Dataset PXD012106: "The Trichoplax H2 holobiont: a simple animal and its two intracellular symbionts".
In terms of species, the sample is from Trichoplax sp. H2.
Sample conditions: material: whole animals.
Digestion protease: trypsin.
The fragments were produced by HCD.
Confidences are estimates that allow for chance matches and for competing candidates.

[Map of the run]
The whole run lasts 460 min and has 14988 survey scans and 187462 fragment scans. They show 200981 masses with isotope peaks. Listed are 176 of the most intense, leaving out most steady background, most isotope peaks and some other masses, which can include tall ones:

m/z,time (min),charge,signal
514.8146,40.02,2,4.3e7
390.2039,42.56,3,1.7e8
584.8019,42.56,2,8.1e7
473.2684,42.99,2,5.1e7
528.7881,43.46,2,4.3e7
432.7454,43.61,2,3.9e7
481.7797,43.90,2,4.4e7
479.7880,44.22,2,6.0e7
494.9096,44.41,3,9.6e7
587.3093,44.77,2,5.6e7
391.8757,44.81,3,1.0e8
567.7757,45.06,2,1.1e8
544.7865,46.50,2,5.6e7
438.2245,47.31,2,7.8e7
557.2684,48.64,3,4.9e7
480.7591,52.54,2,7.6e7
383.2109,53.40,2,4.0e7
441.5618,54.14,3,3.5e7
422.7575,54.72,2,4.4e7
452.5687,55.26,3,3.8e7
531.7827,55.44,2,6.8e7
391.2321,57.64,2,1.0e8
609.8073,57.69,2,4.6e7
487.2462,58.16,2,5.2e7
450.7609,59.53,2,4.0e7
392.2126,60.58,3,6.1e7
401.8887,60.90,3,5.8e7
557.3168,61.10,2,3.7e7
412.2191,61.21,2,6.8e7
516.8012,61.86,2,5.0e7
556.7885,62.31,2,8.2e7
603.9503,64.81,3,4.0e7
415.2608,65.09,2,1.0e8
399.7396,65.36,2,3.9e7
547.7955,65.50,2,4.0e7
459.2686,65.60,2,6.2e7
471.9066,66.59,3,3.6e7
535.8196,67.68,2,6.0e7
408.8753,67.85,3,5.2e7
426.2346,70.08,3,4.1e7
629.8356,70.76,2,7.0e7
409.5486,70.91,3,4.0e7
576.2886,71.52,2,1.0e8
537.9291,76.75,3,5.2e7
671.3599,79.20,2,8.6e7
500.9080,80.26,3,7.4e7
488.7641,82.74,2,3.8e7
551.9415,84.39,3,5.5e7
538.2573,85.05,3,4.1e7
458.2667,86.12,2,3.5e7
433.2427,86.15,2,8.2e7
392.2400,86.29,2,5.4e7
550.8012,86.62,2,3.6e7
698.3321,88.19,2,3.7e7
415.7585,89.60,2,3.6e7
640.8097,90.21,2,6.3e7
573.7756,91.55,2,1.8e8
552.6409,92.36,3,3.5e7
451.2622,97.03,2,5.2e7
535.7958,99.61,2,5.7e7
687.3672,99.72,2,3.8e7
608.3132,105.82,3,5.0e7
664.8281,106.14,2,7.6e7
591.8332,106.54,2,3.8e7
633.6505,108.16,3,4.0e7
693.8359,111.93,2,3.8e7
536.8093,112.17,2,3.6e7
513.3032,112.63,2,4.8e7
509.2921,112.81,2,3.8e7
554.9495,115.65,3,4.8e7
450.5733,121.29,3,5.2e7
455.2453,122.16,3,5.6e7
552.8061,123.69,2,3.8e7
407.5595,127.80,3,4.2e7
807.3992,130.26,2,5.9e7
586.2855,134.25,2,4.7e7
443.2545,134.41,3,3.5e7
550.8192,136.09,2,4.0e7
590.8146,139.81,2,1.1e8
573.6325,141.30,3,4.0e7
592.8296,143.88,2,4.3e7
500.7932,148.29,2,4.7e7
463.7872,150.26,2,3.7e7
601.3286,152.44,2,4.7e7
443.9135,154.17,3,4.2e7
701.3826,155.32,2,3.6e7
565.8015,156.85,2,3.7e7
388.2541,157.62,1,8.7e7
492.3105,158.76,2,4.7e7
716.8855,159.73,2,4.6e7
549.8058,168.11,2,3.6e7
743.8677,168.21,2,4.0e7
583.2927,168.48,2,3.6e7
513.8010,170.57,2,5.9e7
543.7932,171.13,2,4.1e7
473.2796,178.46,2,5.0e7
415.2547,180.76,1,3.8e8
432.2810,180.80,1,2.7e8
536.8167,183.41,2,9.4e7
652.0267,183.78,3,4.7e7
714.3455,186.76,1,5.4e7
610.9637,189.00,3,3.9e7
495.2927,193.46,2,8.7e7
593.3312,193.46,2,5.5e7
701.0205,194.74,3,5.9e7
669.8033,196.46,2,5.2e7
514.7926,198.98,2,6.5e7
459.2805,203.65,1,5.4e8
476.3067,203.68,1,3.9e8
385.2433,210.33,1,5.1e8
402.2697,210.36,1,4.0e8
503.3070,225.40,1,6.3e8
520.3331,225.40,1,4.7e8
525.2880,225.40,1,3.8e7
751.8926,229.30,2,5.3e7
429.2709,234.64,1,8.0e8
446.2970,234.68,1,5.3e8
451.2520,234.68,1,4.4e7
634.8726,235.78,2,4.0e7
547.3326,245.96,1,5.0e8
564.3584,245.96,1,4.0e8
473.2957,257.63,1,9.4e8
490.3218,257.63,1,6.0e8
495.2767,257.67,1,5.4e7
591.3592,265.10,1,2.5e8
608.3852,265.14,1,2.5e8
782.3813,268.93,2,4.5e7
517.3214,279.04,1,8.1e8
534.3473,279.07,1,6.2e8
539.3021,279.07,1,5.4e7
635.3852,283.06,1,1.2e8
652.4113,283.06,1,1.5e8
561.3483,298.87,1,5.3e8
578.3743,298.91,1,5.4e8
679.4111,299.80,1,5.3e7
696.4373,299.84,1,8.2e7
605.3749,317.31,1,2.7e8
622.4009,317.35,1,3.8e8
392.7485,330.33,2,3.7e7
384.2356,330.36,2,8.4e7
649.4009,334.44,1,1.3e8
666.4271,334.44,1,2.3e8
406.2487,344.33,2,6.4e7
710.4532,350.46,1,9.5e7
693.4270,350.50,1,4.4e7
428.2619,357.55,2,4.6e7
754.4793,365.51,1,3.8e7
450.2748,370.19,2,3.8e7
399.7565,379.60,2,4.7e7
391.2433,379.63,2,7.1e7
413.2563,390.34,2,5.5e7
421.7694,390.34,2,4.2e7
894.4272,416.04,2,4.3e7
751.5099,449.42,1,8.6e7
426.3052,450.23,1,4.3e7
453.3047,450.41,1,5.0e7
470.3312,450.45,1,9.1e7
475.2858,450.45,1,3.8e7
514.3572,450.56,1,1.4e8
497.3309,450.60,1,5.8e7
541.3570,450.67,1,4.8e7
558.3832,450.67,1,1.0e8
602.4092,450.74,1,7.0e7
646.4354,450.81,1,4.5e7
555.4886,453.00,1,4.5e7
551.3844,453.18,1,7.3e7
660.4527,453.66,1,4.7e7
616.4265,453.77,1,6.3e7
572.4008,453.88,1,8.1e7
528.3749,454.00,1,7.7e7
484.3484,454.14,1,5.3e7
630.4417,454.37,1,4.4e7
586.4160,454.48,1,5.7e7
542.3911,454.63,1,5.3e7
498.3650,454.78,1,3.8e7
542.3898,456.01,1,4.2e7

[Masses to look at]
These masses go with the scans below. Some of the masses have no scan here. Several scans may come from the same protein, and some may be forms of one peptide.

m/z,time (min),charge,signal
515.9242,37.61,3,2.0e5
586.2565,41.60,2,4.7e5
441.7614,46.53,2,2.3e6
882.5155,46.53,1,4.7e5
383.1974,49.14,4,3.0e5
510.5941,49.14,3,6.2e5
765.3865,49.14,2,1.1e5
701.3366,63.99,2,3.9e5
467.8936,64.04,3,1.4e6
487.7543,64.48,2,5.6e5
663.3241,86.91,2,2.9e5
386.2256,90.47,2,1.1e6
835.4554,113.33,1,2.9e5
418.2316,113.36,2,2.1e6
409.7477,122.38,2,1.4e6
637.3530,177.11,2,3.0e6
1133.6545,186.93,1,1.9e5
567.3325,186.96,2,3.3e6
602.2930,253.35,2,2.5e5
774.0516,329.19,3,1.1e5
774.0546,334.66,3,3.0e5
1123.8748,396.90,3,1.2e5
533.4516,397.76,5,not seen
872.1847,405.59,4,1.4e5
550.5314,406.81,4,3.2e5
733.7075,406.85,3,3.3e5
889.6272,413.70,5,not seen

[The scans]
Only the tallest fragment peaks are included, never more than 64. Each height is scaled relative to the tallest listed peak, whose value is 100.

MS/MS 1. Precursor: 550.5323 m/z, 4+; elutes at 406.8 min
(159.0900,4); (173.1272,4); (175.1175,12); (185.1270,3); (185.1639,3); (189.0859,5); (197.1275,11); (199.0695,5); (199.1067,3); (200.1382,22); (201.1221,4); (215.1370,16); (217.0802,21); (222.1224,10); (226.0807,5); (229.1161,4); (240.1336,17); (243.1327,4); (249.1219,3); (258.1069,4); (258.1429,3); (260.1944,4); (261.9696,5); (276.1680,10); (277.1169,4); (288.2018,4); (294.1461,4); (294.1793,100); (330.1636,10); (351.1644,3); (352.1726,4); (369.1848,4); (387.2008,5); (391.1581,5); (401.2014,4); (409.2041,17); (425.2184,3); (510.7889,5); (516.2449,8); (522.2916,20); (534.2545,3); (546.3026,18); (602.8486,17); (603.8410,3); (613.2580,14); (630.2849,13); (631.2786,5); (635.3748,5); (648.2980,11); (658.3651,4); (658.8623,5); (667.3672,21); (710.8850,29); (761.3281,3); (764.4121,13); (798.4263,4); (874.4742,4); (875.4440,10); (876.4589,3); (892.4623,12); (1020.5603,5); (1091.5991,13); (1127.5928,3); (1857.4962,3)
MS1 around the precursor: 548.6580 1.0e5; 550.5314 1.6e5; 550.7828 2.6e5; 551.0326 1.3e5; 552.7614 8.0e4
Marked peaks: y2 (294.18), y12^2 (710.89), int AK (200.14), int SE (217.08), y11^2 (667.37), y4 (522.29), y9^2 (546.30), y10^2 (602.85), y3 (409.20), b2-H2O (240.13), int EI-CO (215.14), b5-H2O (630.28), y9 (1091.60), y6 (764.41), y7 (892.46), b5 (648.30), y7-NH3 (875.44), y2-H2O (276.17), int SEI (330.16), b4-H2O (516.24), int SE-CO (189.09), y8 (1020.56), y5 (635.37), y8^2 (510.79), b3-H2O (387.20), b5-NH3 (631.28), int FEN (391.16), int SE-H2O (199.07), y11-NH3^2 (658.86), int LD-CO (201.12), int FE (277.12), int LD (229.12), int EI (243.13), int SEIA (401.20), y7-H2O (874.47), int QE (258.11), y11-H2O^2 (658.37), b6-H2O (761.33), int FE-CO (249.12), int IA (185.13), b4 (534.25), b2 (258.14)
Possible peptides: {"EKFENMSEIAKQELLDFK": "near certain"}

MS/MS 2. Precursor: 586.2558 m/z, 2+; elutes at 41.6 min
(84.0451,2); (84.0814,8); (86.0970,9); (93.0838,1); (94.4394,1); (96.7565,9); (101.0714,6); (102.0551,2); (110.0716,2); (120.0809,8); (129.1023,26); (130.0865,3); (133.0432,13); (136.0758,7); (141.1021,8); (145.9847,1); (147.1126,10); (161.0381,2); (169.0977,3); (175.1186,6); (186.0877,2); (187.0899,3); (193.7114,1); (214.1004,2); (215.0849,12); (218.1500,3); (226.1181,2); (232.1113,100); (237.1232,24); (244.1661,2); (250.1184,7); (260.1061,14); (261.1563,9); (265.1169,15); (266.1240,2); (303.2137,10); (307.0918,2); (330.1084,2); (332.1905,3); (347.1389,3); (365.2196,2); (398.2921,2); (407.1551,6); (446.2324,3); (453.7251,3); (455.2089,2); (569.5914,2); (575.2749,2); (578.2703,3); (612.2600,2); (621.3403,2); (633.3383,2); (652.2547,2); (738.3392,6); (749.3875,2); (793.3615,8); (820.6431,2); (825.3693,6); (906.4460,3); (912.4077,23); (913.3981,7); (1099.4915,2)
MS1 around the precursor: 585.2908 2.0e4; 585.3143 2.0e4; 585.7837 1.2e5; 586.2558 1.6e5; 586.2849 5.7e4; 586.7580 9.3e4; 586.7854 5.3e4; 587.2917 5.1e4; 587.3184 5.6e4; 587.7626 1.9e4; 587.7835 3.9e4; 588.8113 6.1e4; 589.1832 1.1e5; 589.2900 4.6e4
Marked peaks: a2 (232.11), y1-H2O (129.10), y8 (912.41), b2 (260.11), a1 (133.04), y1 (147.11), y2 (261.16), immonium K-NH3 (84.08), immonium Y (136.08), y7 (825.37), y6 (738.34), int YEN (407.16), y1-NH3 (130.09), y4 (446.23), y3 (332.19), b3 (347.14), immonium E (102.06), immonium E-H2O (84.05), y5 (575.27), int NA (186.09)
Possible peptides: {"C[Carbamidomethyl]VSSYENANK": "near certain"}

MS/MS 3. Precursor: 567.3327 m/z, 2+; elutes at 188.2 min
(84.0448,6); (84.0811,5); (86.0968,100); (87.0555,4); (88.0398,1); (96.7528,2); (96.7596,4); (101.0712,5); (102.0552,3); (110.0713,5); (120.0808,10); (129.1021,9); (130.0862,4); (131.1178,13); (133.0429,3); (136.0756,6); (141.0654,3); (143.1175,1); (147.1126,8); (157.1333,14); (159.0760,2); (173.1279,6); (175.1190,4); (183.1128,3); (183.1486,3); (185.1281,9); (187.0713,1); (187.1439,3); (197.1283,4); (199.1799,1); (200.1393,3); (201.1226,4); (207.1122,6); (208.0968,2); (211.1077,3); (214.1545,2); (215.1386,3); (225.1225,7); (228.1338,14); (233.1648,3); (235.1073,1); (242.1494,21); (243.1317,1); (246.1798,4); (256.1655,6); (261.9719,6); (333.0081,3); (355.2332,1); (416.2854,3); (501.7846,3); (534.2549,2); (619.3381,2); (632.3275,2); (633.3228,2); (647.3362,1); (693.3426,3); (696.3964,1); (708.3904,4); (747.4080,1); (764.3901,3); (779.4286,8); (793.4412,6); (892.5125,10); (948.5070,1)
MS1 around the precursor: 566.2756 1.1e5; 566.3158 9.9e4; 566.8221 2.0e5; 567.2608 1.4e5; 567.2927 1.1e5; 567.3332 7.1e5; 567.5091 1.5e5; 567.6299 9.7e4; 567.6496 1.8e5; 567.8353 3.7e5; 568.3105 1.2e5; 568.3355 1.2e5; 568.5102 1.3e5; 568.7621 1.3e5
Marked peaks: immonium L/I (86.10), b2 (242.15), int IA-CO (157.13), y8 (892.51), y1-H2O (129.10), int IA (185.13), y7 (779.43), y1 (147.11), b2-NH3 (225.12), immonium E-H2O (84.04), immonium Y (136.08), int AY-CO (207.11), immonium K-NH3 (84.08), immonium Q (101.07), y1-NH3 (130.09), y6 (708.39), y2 (246.18), y4 (416.29), y9-H2O^2 (501.78), immonium E (102.06), int EG-CO (159.08), a2 (214.15), int EG (187.07), int AY (235.11), b3 (355.23)
Possible peptides: {"IQIAYEGLVK": "near certain"}

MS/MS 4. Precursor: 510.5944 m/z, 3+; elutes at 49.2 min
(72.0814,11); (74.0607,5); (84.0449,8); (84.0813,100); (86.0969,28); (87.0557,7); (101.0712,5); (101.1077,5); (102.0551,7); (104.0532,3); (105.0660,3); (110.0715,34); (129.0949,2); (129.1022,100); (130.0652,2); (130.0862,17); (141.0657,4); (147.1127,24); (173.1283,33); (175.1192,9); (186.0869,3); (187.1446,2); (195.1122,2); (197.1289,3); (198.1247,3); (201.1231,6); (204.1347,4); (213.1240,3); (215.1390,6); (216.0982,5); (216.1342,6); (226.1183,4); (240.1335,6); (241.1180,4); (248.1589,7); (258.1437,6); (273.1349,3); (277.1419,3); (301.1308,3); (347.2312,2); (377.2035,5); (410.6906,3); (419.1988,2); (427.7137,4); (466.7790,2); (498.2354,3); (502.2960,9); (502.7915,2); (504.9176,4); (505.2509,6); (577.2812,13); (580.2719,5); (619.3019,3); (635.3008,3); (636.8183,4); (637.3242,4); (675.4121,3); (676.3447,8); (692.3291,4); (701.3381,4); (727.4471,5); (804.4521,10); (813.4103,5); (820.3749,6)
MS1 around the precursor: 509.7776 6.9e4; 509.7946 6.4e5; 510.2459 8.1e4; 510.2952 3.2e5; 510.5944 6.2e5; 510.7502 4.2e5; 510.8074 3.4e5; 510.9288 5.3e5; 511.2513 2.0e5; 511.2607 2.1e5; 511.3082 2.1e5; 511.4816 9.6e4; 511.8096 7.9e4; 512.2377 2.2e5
Marked peaks: immonium K-NH3 (84.08), y1-H2O (129.10), immonium H (110.07), immonium L/I (86.10), y1 (147.11), y1-NH3 (130.09), y5 (577.28), immonium V (72.08), immonium E-H2O (84.04), y6 (676.34), immonium E (102.06), b2-H2O (240.13), b2 (258.14), prec-NH3^3 iso1 (505.25), immonium Q (101.07), y10^2 (580.27), y7 (813.41), y3 (377.20), y1^2 (74.06), a1 (101.11), y12^2 (701.34), b12^2 (692.33), b7^2 (427.71), prec-NH3^3 (504.92), y11^2 iso1 (637.32), b2-NH3 (241.12), y11^2 (636.82), b11-NH3^2 (619.30), immonium M (104.05), b7-NH3^2 (419.20)
Possible peptides: {"KELSQMHVAETEK": "near certain"}

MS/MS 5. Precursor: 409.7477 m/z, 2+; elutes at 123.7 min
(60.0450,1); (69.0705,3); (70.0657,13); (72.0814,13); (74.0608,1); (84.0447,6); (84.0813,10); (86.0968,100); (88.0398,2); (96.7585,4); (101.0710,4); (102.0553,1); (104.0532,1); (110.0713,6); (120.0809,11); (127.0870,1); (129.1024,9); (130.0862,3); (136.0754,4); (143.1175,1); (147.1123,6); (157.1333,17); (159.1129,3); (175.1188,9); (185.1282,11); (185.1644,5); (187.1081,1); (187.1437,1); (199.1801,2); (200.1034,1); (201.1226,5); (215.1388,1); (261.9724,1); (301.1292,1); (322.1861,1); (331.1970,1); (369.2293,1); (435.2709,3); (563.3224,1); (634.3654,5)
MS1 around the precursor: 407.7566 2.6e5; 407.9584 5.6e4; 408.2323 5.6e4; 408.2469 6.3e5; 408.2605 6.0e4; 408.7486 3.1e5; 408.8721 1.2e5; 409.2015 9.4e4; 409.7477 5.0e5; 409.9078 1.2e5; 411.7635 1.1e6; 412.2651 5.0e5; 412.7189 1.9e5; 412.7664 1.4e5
Marked peaks: immonium L/I (86.10), a2 (157.13), immonium F (120.08), b2 (185.13), y1 (175.12), immonium Q-NH3 (84.04), y5 (634.37), immonium Q (101.07), y3 (435.27), int AQ (200.10), y2 (322.19)
Possible peptides: {"IAAQLFR": "very likely"}

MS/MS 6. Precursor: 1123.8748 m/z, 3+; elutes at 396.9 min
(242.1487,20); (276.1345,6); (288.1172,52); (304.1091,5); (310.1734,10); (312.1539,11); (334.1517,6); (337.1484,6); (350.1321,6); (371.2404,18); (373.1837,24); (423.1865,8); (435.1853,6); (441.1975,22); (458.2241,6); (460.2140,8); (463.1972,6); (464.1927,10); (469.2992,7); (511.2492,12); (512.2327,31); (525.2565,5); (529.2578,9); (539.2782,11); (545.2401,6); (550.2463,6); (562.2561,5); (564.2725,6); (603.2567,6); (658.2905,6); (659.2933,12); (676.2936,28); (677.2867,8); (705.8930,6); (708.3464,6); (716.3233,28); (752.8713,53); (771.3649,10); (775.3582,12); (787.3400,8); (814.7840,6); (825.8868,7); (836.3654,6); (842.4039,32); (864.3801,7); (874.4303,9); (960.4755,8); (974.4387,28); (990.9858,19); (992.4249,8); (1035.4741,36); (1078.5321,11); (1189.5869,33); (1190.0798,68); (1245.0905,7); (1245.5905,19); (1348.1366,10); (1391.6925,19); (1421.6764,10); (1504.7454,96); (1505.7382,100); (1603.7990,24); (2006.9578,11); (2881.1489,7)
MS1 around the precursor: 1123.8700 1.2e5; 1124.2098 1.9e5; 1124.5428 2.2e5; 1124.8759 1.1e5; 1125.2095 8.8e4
Marked peaks: y13 iso1 (1505.74), y13 (1504.75), y21^2 iso1 (1190.08), y13^2 (752.87), int SEA (288.12), y21^2 (1189.59), y7 (842.40), b5-NH3 (512.23), b7-NH3 (716.32), b9-H2O (974.44), int PQFSTD (676.29), int PQF (373.18), y14 (1603.80), b4-NH3 (441.20), b2 (242.15), y22-NH3^2 iso1 (1245.59), b5-H2O (511.25), b6-NH3 (659.29), y9 (1078.53), y4 (539.28), b3-NH3 (312.15), y2 (310.17), y6 (771.36), int FGMQ (464.19), b5 (529.26), int PQFS (460.21), b8 (864.38), y22-NH3^2 (1245.09), int SEAF (435.19), b4 (458.22), int PTDLH (564.27), int QF (276.13), int STD (304.11)
Possible peptides: {"QISEAFGMQPQFSTDVVPTDLHVATMTQYK": "very likely"}

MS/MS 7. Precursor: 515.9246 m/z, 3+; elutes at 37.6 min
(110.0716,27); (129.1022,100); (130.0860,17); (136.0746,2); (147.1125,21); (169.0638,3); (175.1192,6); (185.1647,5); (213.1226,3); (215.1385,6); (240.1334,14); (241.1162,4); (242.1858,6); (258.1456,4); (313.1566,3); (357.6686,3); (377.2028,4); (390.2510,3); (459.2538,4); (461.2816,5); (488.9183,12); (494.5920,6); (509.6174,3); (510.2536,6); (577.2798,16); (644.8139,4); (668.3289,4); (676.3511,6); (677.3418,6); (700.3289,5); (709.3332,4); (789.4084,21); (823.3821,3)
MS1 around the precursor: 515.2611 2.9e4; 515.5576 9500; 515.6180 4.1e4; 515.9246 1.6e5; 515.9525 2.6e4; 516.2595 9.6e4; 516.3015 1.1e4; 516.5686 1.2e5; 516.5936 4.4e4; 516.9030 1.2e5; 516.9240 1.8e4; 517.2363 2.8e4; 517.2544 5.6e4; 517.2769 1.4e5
Relative to scan 4, the neutral mass is about 15.99 Da heavier. Shared peaks include that scan's b2, y1, y3, y5 and y6. Moved by the same mass, divided by the ion's charge: that scan's b12^2 to 700.33, y11^2 to 644.81, y12^2 to 709.33.
Marked peaks: y1-H2O (129.10), immonium H (110.07), y1 (147.11), y1-NH3 (130.09), y5 (577.28), b2-H2O (240.13), y6 (676.35), prec-CH4SO^3 (494.59), prec-NH3^3 (510.25), b12^2 (700.33), b2 (258.15), y11^2 (644.81), y12^2 (709.33), b2-NH3 (241.12), y3 (377.20)
Possible peptides: {"KELSQM[Oxidation]HVAETEK": "near certain"}

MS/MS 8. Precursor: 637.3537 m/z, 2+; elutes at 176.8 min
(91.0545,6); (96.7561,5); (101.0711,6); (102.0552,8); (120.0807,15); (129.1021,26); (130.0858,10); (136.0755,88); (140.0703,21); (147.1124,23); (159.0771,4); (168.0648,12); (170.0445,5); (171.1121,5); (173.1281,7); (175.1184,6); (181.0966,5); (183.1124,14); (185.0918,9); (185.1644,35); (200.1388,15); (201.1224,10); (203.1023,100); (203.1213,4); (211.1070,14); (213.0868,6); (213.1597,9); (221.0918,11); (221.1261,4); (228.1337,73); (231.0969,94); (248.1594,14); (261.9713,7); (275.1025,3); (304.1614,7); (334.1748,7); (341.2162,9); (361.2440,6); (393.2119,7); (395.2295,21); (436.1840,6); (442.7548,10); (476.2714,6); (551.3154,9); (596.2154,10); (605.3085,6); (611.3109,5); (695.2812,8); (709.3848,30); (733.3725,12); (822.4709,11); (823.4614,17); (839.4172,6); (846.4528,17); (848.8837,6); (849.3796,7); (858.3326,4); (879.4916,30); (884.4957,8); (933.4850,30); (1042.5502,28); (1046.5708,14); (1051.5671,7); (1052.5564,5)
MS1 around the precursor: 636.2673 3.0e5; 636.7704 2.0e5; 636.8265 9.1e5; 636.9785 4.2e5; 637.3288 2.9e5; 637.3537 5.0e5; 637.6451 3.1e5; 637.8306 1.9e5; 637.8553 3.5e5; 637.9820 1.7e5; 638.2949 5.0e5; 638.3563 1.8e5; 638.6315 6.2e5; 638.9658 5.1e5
Marked peaks: b2 (228.13), y8 (933.49), y1-H2O (129.10), y1 (147.11), y7 (846.45), a2 (200.14), b2-NH3 (211.11), y9 (1046.57), y6 (733.37), y1-NH3 (130.09), b3 (341.22), immonium E (102.06), immonium Q (101.07), y5 (605.31), y3 (361.24), y4 (476.27)
Possible peptides: {"INLSIQEDTLK": "near certain"}
Probably co-isolated: TEYGLASGVFTK/2 at m/z 636.83, with b2 (231.10), y2 (248.16), y3 (395.23), y5 (551.32), y7 (709.38), y8 (822.47), y9 (879.49), y10 (1042.55)

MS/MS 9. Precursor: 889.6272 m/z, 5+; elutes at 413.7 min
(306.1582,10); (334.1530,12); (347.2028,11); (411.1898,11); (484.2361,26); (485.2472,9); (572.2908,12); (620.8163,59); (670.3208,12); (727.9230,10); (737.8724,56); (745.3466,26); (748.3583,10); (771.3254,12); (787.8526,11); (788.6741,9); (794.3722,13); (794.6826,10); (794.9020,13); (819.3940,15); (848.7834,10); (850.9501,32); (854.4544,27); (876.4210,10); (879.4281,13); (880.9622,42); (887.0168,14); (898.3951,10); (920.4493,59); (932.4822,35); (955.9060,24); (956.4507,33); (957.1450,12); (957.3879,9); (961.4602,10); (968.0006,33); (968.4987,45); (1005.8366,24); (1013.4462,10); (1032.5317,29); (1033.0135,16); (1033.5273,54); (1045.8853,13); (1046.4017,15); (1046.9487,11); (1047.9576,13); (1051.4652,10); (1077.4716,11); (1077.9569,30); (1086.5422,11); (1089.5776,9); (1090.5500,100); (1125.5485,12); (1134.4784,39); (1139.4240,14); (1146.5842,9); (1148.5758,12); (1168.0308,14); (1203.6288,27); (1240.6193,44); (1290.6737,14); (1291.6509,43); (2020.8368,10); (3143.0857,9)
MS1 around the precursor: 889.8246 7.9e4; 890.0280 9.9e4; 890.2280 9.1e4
Marked peaks: y11^2 (620.82), y13^2 (737.87), y17^2 iso1 (968.50), y11 (1240.62), b17^2 (1134.48), y16^2 (932.48), y17^2 (968.00), y15^2 (850.95), y18^2 (1032.53), b14^2 (955.91), y10^2 (572.29), y28^3 (1125.55), b6 (771.33), y3 (347.20), y7^2 (411.19), b16^2 (1077.47), b13^2 (898.40), b7 (957.39)
Possible peptides: {"DHEEFIWLYDRYQDNENLEAYIIPHPPPKPDFDTAR": "very likely"}

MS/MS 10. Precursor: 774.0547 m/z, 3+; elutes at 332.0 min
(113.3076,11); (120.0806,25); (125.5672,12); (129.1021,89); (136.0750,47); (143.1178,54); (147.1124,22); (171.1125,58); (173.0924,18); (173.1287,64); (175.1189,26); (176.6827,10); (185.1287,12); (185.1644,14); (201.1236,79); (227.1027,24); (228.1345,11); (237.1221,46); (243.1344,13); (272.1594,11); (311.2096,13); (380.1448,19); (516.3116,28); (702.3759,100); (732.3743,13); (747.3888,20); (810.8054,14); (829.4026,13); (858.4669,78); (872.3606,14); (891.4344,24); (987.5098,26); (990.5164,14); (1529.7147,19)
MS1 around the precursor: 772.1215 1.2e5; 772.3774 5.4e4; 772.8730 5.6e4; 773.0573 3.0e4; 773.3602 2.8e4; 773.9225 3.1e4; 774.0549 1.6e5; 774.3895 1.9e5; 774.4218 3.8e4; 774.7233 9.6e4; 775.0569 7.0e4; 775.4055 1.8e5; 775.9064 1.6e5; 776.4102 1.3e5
Marked peaks: y6 (702.38), y8 (858.47), b2 (171.11), a2 (143.12), immonium Y (136.08), y4 (516.31), y9 (987.51), y1 (175.12), int PE (227.10), y14 (1529.71), int TYD (380.14), int AT (173.09), y15^2 (829.40), int GVA (228.13), b3 (272.16)
Possible peptides: {"VATYDLKPEMNAEGVADEVIR": "very likely"}

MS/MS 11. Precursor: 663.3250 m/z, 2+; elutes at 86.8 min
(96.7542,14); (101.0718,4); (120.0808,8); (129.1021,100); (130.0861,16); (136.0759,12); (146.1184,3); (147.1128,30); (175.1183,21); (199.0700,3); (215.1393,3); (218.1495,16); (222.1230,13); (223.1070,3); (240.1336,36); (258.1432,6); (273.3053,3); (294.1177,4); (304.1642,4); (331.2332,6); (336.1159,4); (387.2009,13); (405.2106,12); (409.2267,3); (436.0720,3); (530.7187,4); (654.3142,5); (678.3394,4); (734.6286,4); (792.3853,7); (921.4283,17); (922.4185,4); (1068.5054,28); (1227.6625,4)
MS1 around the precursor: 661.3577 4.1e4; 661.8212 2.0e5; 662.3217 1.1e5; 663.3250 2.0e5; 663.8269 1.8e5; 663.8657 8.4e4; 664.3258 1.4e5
Marked peaks: y1-H2O (129.10), b2-H2O (240.13), y1 (147.11), y9 (1068.51), y8 (921.43), y1-NH3 (130.09), y2 (218.15), b3-H2O (387.20), b3 (405.21), immonium F (120.08), y7 (792.39), y3 (331.23), b2 (258.14), prec-H2O^2 (654.31), y6 (678.34)
Possible peptides: {"EKFENMSEIAK": "near certain"}

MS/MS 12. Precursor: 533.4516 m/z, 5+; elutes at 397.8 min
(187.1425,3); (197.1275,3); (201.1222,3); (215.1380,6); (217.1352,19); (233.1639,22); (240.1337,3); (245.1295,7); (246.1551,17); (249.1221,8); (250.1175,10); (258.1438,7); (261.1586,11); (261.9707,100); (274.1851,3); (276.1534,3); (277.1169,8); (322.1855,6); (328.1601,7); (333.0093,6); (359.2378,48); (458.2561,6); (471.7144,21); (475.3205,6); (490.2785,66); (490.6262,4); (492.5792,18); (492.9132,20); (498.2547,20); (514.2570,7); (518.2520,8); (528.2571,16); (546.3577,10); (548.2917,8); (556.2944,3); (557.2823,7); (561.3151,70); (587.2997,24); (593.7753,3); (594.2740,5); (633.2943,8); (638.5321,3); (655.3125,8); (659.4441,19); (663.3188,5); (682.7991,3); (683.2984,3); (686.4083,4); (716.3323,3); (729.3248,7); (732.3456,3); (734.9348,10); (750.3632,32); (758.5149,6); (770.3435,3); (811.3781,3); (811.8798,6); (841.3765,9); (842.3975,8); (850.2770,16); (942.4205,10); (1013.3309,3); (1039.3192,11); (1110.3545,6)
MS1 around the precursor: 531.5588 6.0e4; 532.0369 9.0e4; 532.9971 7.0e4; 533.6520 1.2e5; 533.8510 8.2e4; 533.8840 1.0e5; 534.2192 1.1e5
Marked peaks: a2 (233.16), y9^2 (471.71), y10^2 (528.26), b2 (261.16), y9 (942.42), y8 (841.38), y5 (518.25), y6 (655.31), y2-H2O (258.14), y6^2 (328.16), y7 (770.34), y11^2 (593.78), b11^2 iso1 (683.30), b11^2 (682.80), y2 (276.15)
Possible peptides: {"IFEAC[Carbamidomethyl]EKHDYALMITADHGNAEK": "very likely"}

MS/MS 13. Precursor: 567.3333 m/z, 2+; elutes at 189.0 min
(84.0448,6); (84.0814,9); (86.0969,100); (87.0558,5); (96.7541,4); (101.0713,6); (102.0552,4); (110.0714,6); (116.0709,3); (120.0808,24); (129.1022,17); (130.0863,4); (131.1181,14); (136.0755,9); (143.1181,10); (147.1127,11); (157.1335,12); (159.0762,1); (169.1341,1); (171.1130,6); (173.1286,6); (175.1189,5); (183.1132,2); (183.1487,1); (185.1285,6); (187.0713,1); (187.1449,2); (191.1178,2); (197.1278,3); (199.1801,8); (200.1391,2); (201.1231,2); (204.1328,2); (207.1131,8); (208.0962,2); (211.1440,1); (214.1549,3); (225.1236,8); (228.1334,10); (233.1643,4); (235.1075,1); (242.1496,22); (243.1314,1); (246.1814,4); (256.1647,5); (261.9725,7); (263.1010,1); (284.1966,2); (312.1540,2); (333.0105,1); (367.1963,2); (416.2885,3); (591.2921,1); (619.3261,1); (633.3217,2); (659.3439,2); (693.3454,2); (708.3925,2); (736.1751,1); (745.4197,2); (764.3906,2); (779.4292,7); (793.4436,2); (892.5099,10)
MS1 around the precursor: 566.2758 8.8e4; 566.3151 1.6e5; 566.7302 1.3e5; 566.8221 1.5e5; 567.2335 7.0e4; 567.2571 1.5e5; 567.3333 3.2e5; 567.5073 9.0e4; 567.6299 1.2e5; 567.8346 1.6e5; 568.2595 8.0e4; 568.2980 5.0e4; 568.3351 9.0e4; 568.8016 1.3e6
Same precursor as scan 3. The peaks in common include that scan's b2, y1, y2, y4, y6, y7 and y8.
Marked peaks: immonium L/I (86.10), b2 (242.15), y1-H2O (129.10), int IA-CO (157.13), y1 (147.11), y8 (892.51), int GL-CO (143.12), immonium Y (136.08), immonium K-NH3 (84.08), b2-NH3 (225.12), int AY-CO (207.11), y7 (779.43), int GL (171.11), int IA (185.13), immonium E-H2O (84.04), immonium Q (101.07), y1-NH3 (130.09), immonium E (102.06), y2 (246.18), a2 (214.15), y4 (416.29), y6 (708.39), int AY (235.11), int EG (187.07), int EG-CO (159.08)
Possible peptides: {"IQIAYEGLVK": "near certain"}

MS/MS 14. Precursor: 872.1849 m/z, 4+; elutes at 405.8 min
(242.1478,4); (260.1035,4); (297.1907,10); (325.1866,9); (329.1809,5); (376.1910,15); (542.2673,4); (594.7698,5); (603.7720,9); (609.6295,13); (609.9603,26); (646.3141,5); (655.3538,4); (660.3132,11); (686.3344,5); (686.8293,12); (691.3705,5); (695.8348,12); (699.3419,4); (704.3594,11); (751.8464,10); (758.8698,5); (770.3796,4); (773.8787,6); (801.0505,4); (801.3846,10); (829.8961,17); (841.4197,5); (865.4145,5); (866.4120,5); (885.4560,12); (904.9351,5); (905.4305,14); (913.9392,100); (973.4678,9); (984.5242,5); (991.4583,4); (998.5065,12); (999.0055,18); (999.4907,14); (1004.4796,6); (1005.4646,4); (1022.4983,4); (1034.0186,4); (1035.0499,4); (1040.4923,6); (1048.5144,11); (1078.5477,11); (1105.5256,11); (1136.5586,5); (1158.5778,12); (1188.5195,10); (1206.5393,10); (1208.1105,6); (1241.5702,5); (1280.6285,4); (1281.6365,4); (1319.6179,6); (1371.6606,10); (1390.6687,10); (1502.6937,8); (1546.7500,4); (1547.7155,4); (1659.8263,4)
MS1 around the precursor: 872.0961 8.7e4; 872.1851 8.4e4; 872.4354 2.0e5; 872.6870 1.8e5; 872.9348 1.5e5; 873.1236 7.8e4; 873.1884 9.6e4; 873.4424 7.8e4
Marked peaks: y19^2 (913.94), y19^3 iso1 (609.96), y21^2 (999.01), y17^2 (829.90), y4 (376.19), y19-NH3^2 (905.43), y19^3 (609.63), b13-H2O^2 (686.83), y9 (885.46), b13^2 (695.83), b12^2 (660.31), y22^2 (1048.51), b11 (1206.54), y16^2 (801.38), b13 (1390.67), y15^2 (751.85), b11-H2O (1188.52), y14 (1371.66), b11^2 (603.77), int PAGV (325.19), y15 (1502.69), b12 (1319.62), b15^2 (773.88), y19-H2O^2 (904.94), b11-H2O^2 (594.77), y14^2 (686.33), int ASGL (329.18), y10 (984.52), y7 (691.37), y18^2 (865.41), b15 (1546.75), b16 (1659.83), int GLA (242.15), b8 (991.46)
Possible peptides: {"EYAFHTLEASGLAVGLPAGVMGNSEVGHTTIGSGR": "very likely"}

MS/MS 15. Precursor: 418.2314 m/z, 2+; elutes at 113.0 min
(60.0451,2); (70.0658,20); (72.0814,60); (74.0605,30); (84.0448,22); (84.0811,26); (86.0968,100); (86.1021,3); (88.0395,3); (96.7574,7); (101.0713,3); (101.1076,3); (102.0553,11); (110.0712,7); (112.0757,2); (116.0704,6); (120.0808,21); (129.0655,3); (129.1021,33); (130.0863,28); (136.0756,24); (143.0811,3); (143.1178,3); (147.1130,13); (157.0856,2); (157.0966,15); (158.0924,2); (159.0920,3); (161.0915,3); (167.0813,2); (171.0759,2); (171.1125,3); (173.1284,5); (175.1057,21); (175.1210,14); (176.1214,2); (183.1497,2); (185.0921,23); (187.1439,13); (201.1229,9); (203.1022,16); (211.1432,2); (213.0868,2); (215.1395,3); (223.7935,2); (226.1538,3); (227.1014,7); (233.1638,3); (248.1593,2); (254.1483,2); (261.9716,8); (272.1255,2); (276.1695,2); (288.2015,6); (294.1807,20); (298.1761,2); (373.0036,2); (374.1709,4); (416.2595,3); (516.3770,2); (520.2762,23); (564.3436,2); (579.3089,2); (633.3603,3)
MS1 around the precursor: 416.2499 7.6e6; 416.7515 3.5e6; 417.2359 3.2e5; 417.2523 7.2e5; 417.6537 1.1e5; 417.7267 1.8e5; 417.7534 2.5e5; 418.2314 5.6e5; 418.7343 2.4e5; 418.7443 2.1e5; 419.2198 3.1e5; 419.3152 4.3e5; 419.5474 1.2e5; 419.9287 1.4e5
Marked peaks: immonium L/I (86.10), y1-H2O (129.10), a1 (74.06), y1-NH3 (130.09), immonium K-NH3 (84.08), y4 (520.28), b2-H2O (185.09), immonium E-H2O (84.04), immonium F (120.08), a2 (175.11), y2 (294.18), immonium P (70.07), b2 (203.10), int TL-CO (187.14), y1 (147.11), immonium E (102.06), int PE (227.10), int PEF (374.17), immonium K (101.11), y5 (633.36), int TL (215.14), y2-H2O (276.17), int LP-CO (183.15), b3-H2O (298.18), int LP (211.14)
Possible peptides: {"TTLPEFK": "very likely"}

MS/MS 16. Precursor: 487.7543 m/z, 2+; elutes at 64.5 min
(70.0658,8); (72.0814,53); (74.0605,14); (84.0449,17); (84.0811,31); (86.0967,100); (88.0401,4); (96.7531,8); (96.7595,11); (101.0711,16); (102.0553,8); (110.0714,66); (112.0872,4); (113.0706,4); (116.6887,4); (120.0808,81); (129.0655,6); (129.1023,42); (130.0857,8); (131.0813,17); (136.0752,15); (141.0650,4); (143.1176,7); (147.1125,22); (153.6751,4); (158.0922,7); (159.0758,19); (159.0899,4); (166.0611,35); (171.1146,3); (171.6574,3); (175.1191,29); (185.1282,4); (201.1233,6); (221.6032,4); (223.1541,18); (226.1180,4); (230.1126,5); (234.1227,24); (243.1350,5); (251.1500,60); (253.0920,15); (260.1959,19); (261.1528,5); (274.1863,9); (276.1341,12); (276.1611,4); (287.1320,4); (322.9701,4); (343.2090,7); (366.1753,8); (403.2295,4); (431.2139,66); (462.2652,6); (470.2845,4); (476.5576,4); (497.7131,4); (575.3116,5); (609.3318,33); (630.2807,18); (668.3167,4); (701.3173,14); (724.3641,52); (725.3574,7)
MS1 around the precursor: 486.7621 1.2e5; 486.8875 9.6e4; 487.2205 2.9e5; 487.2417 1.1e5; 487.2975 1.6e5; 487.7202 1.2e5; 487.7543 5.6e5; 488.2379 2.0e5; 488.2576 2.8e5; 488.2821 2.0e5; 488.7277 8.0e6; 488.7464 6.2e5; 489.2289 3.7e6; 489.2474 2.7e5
Marked peaks: immonium L/I (86.10), immonium F (120.08), y7^2 (431.21), immonium H (110.07), b2 (251.15), immonium V (72.08), y6 (724.36), y5 (609.33), y1 (175.12), a2 (223.15), int HD (253.09), immonium T (74.06), b3 (366.18), y1-NH3 (158.09), y4 (462.27), int VT (201.12), immonium R-NH3 (112.09), immonium D (88.04)
Possible peptides: {"LHDFSVTR": "near certain"}

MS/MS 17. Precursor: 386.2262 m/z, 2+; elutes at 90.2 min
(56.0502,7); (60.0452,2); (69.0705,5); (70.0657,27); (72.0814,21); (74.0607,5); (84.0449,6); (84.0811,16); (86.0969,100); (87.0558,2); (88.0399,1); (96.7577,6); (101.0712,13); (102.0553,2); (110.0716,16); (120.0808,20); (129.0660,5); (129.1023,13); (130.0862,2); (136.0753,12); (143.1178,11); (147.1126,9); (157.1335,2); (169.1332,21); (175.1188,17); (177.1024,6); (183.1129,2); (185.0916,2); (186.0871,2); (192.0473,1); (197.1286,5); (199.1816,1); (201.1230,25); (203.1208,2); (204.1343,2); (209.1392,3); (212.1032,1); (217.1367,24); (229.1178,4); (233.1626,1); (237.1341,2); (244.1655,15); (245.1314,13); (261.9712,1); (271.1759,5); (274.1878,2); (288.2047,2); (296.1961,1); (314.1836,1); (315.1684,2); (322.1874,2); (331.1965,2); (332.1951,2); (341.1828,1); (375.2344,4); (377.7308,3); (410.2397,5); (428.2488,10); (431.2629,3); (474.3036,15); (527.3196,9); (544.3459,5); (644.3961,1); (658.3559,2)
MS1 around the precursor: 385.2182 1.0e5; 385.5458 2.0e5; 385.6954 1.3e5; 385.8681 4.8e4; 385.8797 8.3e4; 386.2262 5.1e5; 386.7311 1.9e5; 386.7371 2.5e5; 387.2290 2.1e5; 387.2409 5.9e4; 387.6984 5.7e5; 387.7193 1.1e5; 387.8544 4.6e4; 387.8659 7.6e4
Marked peaks: immonium L/I (86.10), immonium P (70.07), a2 (217.14), int VP-CO (169.13), immonium V (72.08), immonium K-NH3 (84.08), y2 (244.17), y1-H2O (129.10), b2 (245.13), y4 (428.25), y1 (147.11), y5 (527.32), y4-H2O (410.24), int VP (197.13), y1-NH3 (130.09), y3 (331.20), immonium S (60.05), y6 (658.36), int PS (185.09)
Possible peptides: {"IMVPSPK": "near certain"}

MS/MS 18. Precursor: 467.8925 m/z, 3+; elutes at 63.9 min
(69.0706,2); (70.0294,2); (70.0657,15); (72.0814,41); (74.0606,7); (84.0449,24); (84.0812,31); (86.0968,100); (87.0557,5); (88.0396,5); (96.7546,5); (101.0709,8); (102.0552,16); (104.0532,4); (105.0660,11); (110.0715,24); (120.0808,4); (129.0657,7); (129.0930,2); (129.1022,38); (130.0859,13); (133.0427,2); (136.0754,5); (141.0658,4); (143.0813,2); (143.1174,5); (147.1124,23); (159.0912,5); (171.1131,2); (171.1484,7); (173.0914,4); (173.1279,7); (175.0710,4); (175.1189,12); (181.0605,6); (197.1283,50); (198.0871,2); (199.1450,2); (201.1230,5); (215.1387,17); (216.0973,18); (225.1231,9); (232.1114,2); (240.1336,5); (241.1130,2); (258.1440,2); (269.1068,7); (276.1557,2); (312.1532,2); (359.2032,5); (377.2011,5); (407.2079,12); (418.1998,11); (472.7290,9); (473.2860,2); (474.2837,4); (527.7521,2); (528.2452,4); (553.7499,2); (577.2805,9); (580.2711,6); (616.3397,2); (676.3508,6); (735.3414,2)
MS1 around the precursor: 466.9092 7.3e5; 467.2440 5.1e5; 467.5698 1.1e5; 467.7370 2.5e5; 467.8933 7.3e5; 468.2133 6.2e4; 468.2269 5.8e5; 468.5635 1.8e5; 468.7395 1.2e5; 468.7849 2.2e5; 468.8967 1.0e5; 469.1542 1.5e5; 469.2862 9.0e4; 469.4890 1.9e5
Relative to scan 4, the neutral mass is about 128.11 Da lighter. Shared peaks include scan 4's y1, y1^2, y3, y5, y6 and y10^2.
Marked peaks: immonium L/I (86.10), immonium V (72.08), y1-H2O (129.10), immonium K-NH3 (84.08), immonium E-H2O (84.04), immonium H (110.07), y1 (147.11), int SQ (216.10), a2 (215.14), a1 (102.06), y1-NH3 (130.09), y7^2 (407.21), y5 (577.28), y8^2 (472.73), b2-H2O (225.12), immonium Q (101.07), int LS-CO (173.13), int MH (269.11), y1^2 (74.06), y10^2 (580.27), y6 (676.35), int VA-CO (143.12), int LS (201.12), y3 (377.20), y9-NH3^2 (528.25), immonium M (104.05), y2 (276.16), y2-H2O (258.14), int VA (171.11), int SQ-H2O (198.09), b3-H2O (312.15), int MH-CO (241.11), y9-H2O^2 (527.75)
Possible peptides: {"ELSQMHVAETEK": "near certain"}

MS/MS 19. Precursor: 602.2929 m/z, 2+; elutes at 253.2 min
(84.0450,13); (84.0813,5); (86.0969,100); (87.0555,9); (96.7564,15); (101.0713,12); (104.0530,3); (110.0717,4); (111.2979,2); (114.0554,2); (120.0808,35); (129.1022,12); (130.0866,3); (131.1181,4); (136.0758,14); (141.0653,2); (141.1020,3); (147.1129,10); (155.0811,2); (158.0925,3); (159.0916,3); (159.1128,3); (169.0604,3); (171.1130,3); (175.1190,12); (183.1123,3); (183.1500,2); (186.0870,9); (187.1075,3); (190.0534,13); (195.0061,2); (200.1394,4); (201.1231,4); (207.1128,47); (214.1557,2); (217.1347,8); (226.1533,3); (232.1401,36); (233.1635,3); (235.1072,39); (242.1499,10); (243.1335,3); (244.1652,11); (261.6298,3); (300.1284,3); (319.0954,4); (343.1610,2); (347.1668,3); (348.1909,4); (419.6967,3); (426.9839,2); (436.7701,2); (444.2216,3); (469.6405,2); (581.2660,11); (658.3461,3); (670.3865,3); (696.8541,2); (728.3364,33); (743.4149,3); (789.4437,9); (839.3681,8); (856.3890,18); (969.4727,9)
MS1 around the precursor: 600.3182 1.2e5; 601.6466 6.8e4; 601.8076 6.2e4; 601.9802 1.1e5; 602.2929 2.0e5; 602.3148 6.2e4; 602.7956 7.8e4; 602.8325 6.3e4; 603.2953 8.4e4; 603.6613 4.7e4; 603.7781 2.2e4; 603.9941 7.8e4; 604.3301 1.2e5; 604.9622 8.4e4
Marked peaks: immonium L/I (86.10), a2 (207.11), b2 (235.11), y2 (232.14), immonium F (120.08), y6 (728.34), y7 (856.39), immonium Q-NH3 (84.05), immonium Q (101.07), y1 (175.12), y5 (581.27), int IQ (242.15), y8 (969.47), y7-NH3 (839.37), b3 (348.19), y7-H2O^2 (419.70), y3 (347.17), y1-NH3 (158.09), int IQ-CO (214.16)
Possible peptides: {"SFIQFFSDGR": "near certain"}

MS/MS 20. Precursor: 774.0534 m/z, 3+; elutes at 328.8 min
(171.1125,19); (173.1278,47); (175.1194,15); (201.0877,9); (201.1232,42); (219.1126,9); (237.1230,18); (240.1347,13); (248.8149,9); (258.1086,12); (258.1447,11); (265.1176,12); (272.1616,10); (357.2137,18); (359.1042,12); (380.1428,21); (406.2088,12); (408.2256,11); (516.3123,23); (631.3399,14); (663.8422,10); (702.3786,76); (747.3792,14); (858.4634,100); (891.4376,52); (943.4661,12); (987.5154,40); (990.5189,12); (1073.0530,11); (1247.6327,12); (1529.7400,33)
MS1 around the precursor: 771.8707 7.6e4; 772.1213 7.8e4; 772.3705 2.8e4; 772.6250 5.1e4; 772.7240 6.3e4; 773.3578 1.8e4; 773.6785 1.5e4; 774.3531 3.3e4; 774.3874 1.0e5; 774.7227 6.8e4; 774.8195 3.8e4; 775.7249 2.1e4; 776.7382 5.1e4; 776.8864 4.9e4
The same precursor as scan 10, but 3 min earlier. Shared peaks include that scan's b2, b3, y1, y4, y6, y8, y9 and y14.
Marked peaks: y8 (858.46), y6 (702.38), y9 (987.52), y14 (1529.74), y4 (516.31), int TYD (380.14), b2 (171.11), int DLK (357.21), int TY-CO (237.12), y1 (175.12), y5 (631.34), int AEG (258.11), y17^2 (943.47), int TY (265.12), b3 (272.16), int AE (201.09)
Possible peptides: {"VATYDLKPEMNAEGVADEVIR": "near certain"}

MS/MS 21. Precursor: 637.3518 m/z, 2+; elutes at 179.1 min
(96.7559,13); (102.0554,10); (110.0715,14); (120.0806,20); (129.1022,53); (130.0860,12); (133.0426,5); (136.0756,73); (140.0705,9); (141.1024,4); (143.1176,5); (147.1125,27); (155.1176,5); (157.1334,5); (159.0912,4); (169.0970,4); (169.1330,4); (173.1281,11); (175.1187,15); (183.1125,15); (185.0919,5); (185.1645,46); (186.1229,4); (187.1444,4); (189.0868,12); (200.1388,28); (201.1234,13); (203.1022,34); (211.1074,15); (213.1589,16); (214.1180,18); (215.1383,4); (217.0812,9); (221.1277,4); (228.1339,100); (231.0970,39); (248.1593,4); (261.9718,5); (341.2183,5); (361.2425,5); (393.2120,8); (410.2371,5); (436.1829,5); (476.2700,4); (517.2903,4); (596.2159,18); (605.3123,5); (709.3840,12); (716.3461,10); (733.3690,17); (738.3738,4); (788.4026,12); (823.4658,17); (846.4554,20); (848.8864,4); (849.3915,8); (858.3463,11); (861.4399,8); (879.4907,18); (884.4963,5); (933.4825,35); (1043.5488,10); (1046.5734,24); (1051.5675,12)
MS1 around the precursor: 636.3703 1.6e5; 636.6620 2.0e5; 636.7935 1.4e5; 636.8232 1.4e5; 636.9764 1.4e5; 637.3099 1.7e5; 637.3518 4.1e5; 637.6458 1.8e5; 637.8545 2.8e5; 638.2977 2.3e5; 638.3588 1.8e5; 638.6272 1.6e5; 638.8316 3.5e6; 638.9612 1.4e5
Same precursor as scan 8, but 2 min later. Recurring here: scan 8's y1, y3, y4, y5, y6, y7, y8 and y9.
Marked peaks: b2 (228.13), y1-H2O (129.10), y8 (933.48), a2 (200.14), y1 (147.11), y9 (1046.57), y7 (846.46), y6 (733.37), b2-NH3 (211.11), y1-NH3 (130.09), immonium E (102.06), y6-NH3 (716.35), y3 (361.24), b3 (341.22), b4-H2O (410.24), y5 (605.31), y4 (476.27)
Possible peptides: {"INLSIQEDTLK": "near certain"}

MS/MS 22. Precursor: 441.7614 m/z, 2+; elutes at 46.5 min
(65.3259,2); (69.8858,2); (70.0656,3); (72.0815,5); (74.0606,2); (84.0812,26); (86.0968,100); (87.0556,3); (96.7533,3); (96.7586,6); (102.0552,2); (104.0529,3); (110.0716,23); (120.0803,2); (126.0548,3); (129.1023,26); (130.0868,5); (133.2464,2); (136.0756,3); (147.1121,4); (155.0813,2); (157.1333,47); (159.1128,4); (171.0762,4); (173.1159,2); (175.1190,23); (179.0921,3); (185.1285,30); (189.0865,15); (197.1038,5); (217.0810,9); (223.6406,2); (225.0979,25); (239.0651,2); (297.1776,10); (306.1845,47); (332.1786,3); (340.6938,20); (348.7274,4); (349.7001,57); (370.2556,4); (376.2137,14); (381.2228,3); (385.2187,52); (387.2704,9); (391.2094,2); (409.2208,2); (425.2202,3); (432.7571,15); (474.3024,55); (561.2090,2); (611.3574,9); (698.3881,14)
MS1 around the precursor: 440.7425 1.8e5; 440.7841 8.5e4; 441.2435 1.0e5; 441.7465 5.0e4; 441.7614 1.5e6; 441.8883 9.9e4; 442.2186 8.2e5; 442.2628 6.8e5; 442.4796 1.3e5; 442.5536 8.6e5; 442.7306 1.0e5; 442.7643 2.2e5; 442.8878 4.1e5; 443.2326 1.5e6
Marked peaks: immonium L/I (86.10), y6^2 (349.70), y4 (474.30), y7^2 (385.22), y5^2 (306.18), a2 (157.13), b2 (185.13), int SH (225.10), y1 (175.12), immonium H (110.07), y6-H2O^2 (340.69), prec-H2O^2 (432.76), y7-H2O^2 (376.21), y6 (698.39), y5-H2O^2 (297.18), y3 (387.27), y5 (611.36), int SH-CO (197.10), immonium V (72.08), a4 (381.22), b4-H2O (391.21), b4 (409.22)
Possible peptides: {"LASHSVLR": "near certain"}

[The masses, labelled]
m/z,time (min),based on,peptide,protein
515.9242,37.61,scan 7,KELSQM[Oxidation]HVAETEK,"phosphoglycerate mutase (2,3-diphosphoglycerate-independent) (B3SB43)"
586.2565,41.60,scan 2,C[Carbamidomethyl]VSSYENANK,PX domain-containing protein (B3S0M6)
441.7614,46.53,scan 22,LASHSVLR,PX domain-containing protein (B3S0M6)
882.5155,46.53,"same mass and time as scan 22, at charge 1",LASHSVLR,PX domain-containing protein (B3S0M6)
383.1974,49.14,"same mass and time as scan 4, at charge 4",KELSQMHVAETEK,"phosphoglycerate mutase (2,3-diphosphoglycerate-independent) (B3SB43)"
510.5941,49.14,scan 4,KELSQMHVAETEK,"phosphoglycerate mutase (2,3-diphosphoglycerate-independent) (B3SB43)"
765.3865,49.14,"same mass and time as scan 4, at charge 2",KELSQMHVAETEK,"phosphoglycerate mutase (2,3-diphosphoglycerate-independent) (B3SB43)"
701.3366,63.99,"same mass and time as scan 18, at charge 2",ELSQMHVAETEK,"phosphoglycerate mutase (2,3-diphosphoglycerate-independent) (B3SB43)"
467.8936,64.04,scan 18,ELSQMHVAETEK,"phosphoglycerate mutase (2,3-diphosphoglycerate-independent) (B3SB43)"
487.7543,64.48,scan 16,LHDFSVTR,PX domain-containing protein (B3S0M6)
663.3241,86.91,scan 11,EKFENMSEIAK,PX domain-containing protein (B3S0M6)
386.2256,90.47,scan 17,IMVPSPK,"phosphoglycerate mutase (2,3-diphosphoglycerate-independent) (B3SB43)"
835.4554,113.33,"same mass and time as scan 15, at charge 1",TTLPEFK,PX domain-containing protein (B3S0M6)
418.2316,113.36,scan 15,TTLPEFK,PX domain-containing protein (B3S0M6)
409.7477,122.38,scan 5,IAAQLFR,PX domain-containing protein (B3S0M6)
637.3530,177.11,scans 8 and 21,INLSIQEDTLK,"phosphoglycerate mutase (2,3-diphosphoglycerate-independent) (B3SB43)"
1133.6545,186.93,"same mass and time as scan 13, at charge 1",IQIAYEGLVK,"phosphoglycerate mutase (2,3-diphosphoglycerate-independent) (B3SB43)"
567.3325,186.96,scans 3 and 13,IQIAYEGLVK,"phosphoglycerate mutase (2,3-diphosphoglycerate-independent) (B3SB43)"
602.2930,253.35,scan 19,SFIQFFSDGR,"phosphoglycerate mutase (2,3-diphosphoglycerate-independent) (B3SB43)"
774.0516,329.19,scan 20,VATYDLKPEMNAEGVADEVIR,"phosphoglycerate mutase (2,3-diphosphoglycerate-independent) (B3SB43)"
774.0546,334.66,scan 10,VATYDLKPEMNAEGVADEVIR,"phosphoglycerate mutase (2,3-diphosphoglycerate-independent) (B3SB43)"
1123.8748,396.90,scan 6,QISEAFGMQPQFSTDVVPTDLHVATMTQYK,"phosphoglycerate mutase (2,3-diphosphoglycerate-independent) (B3SB43)"
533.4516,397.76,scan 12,IFEAC[Carbamidomethyl]EKHDYALMITADHGNAEK,"phosphoglycerate mutase (2,3-diphosphoglycerate-independent) (B3SB43)"
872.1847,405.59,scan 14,EYAFHTLEASGLAVGLPAGVMGNSEVGHTTIGSGR,"phosphoglycerate mutase (2,3-diphosphoglycerate-independent) (B3SB43)"
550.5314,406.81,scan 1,EKFENMSEIAKQELLDFK,PX domain-containing protein (B3S0M6)
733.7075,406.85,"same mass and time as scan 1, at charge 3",EKFENMSEIAKQELLDFK,PX domain-containing protein (B3S0M6)
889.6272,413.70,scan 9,DHEEFIWLYDRYQDNENLEAYIIPHPPPKPDFDTAR,PX domain-containing protein (B3S0M6)

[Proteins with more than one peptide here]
- Scans 1, 2, 5, 9, 11, 15, 16 and 22: 8 peptides of PX domain-containing protein (TRIADDRAFT_57104, B3S0M6, Trichoplax adhaerens). These scans cover residues 52-102, 149-156, 282-291, 315-332 and 356-362 of its 372 residues.
- Scans 3, 4, 6, 7, 8, 10, 12, 13, 14, 17, 18, 19, 20 and 21: 10 peptides of phosphoglycerate mutase (2,3-diphosphoglycerate-independent) (TRIADDRAFT_32533, B3SB43, Trichoplax adhaerens). These scans cover residues 42-76, 85-95, 147-156, 201-210, 271-300, 325-337, 359-386 and 429-451 of its 513 residues.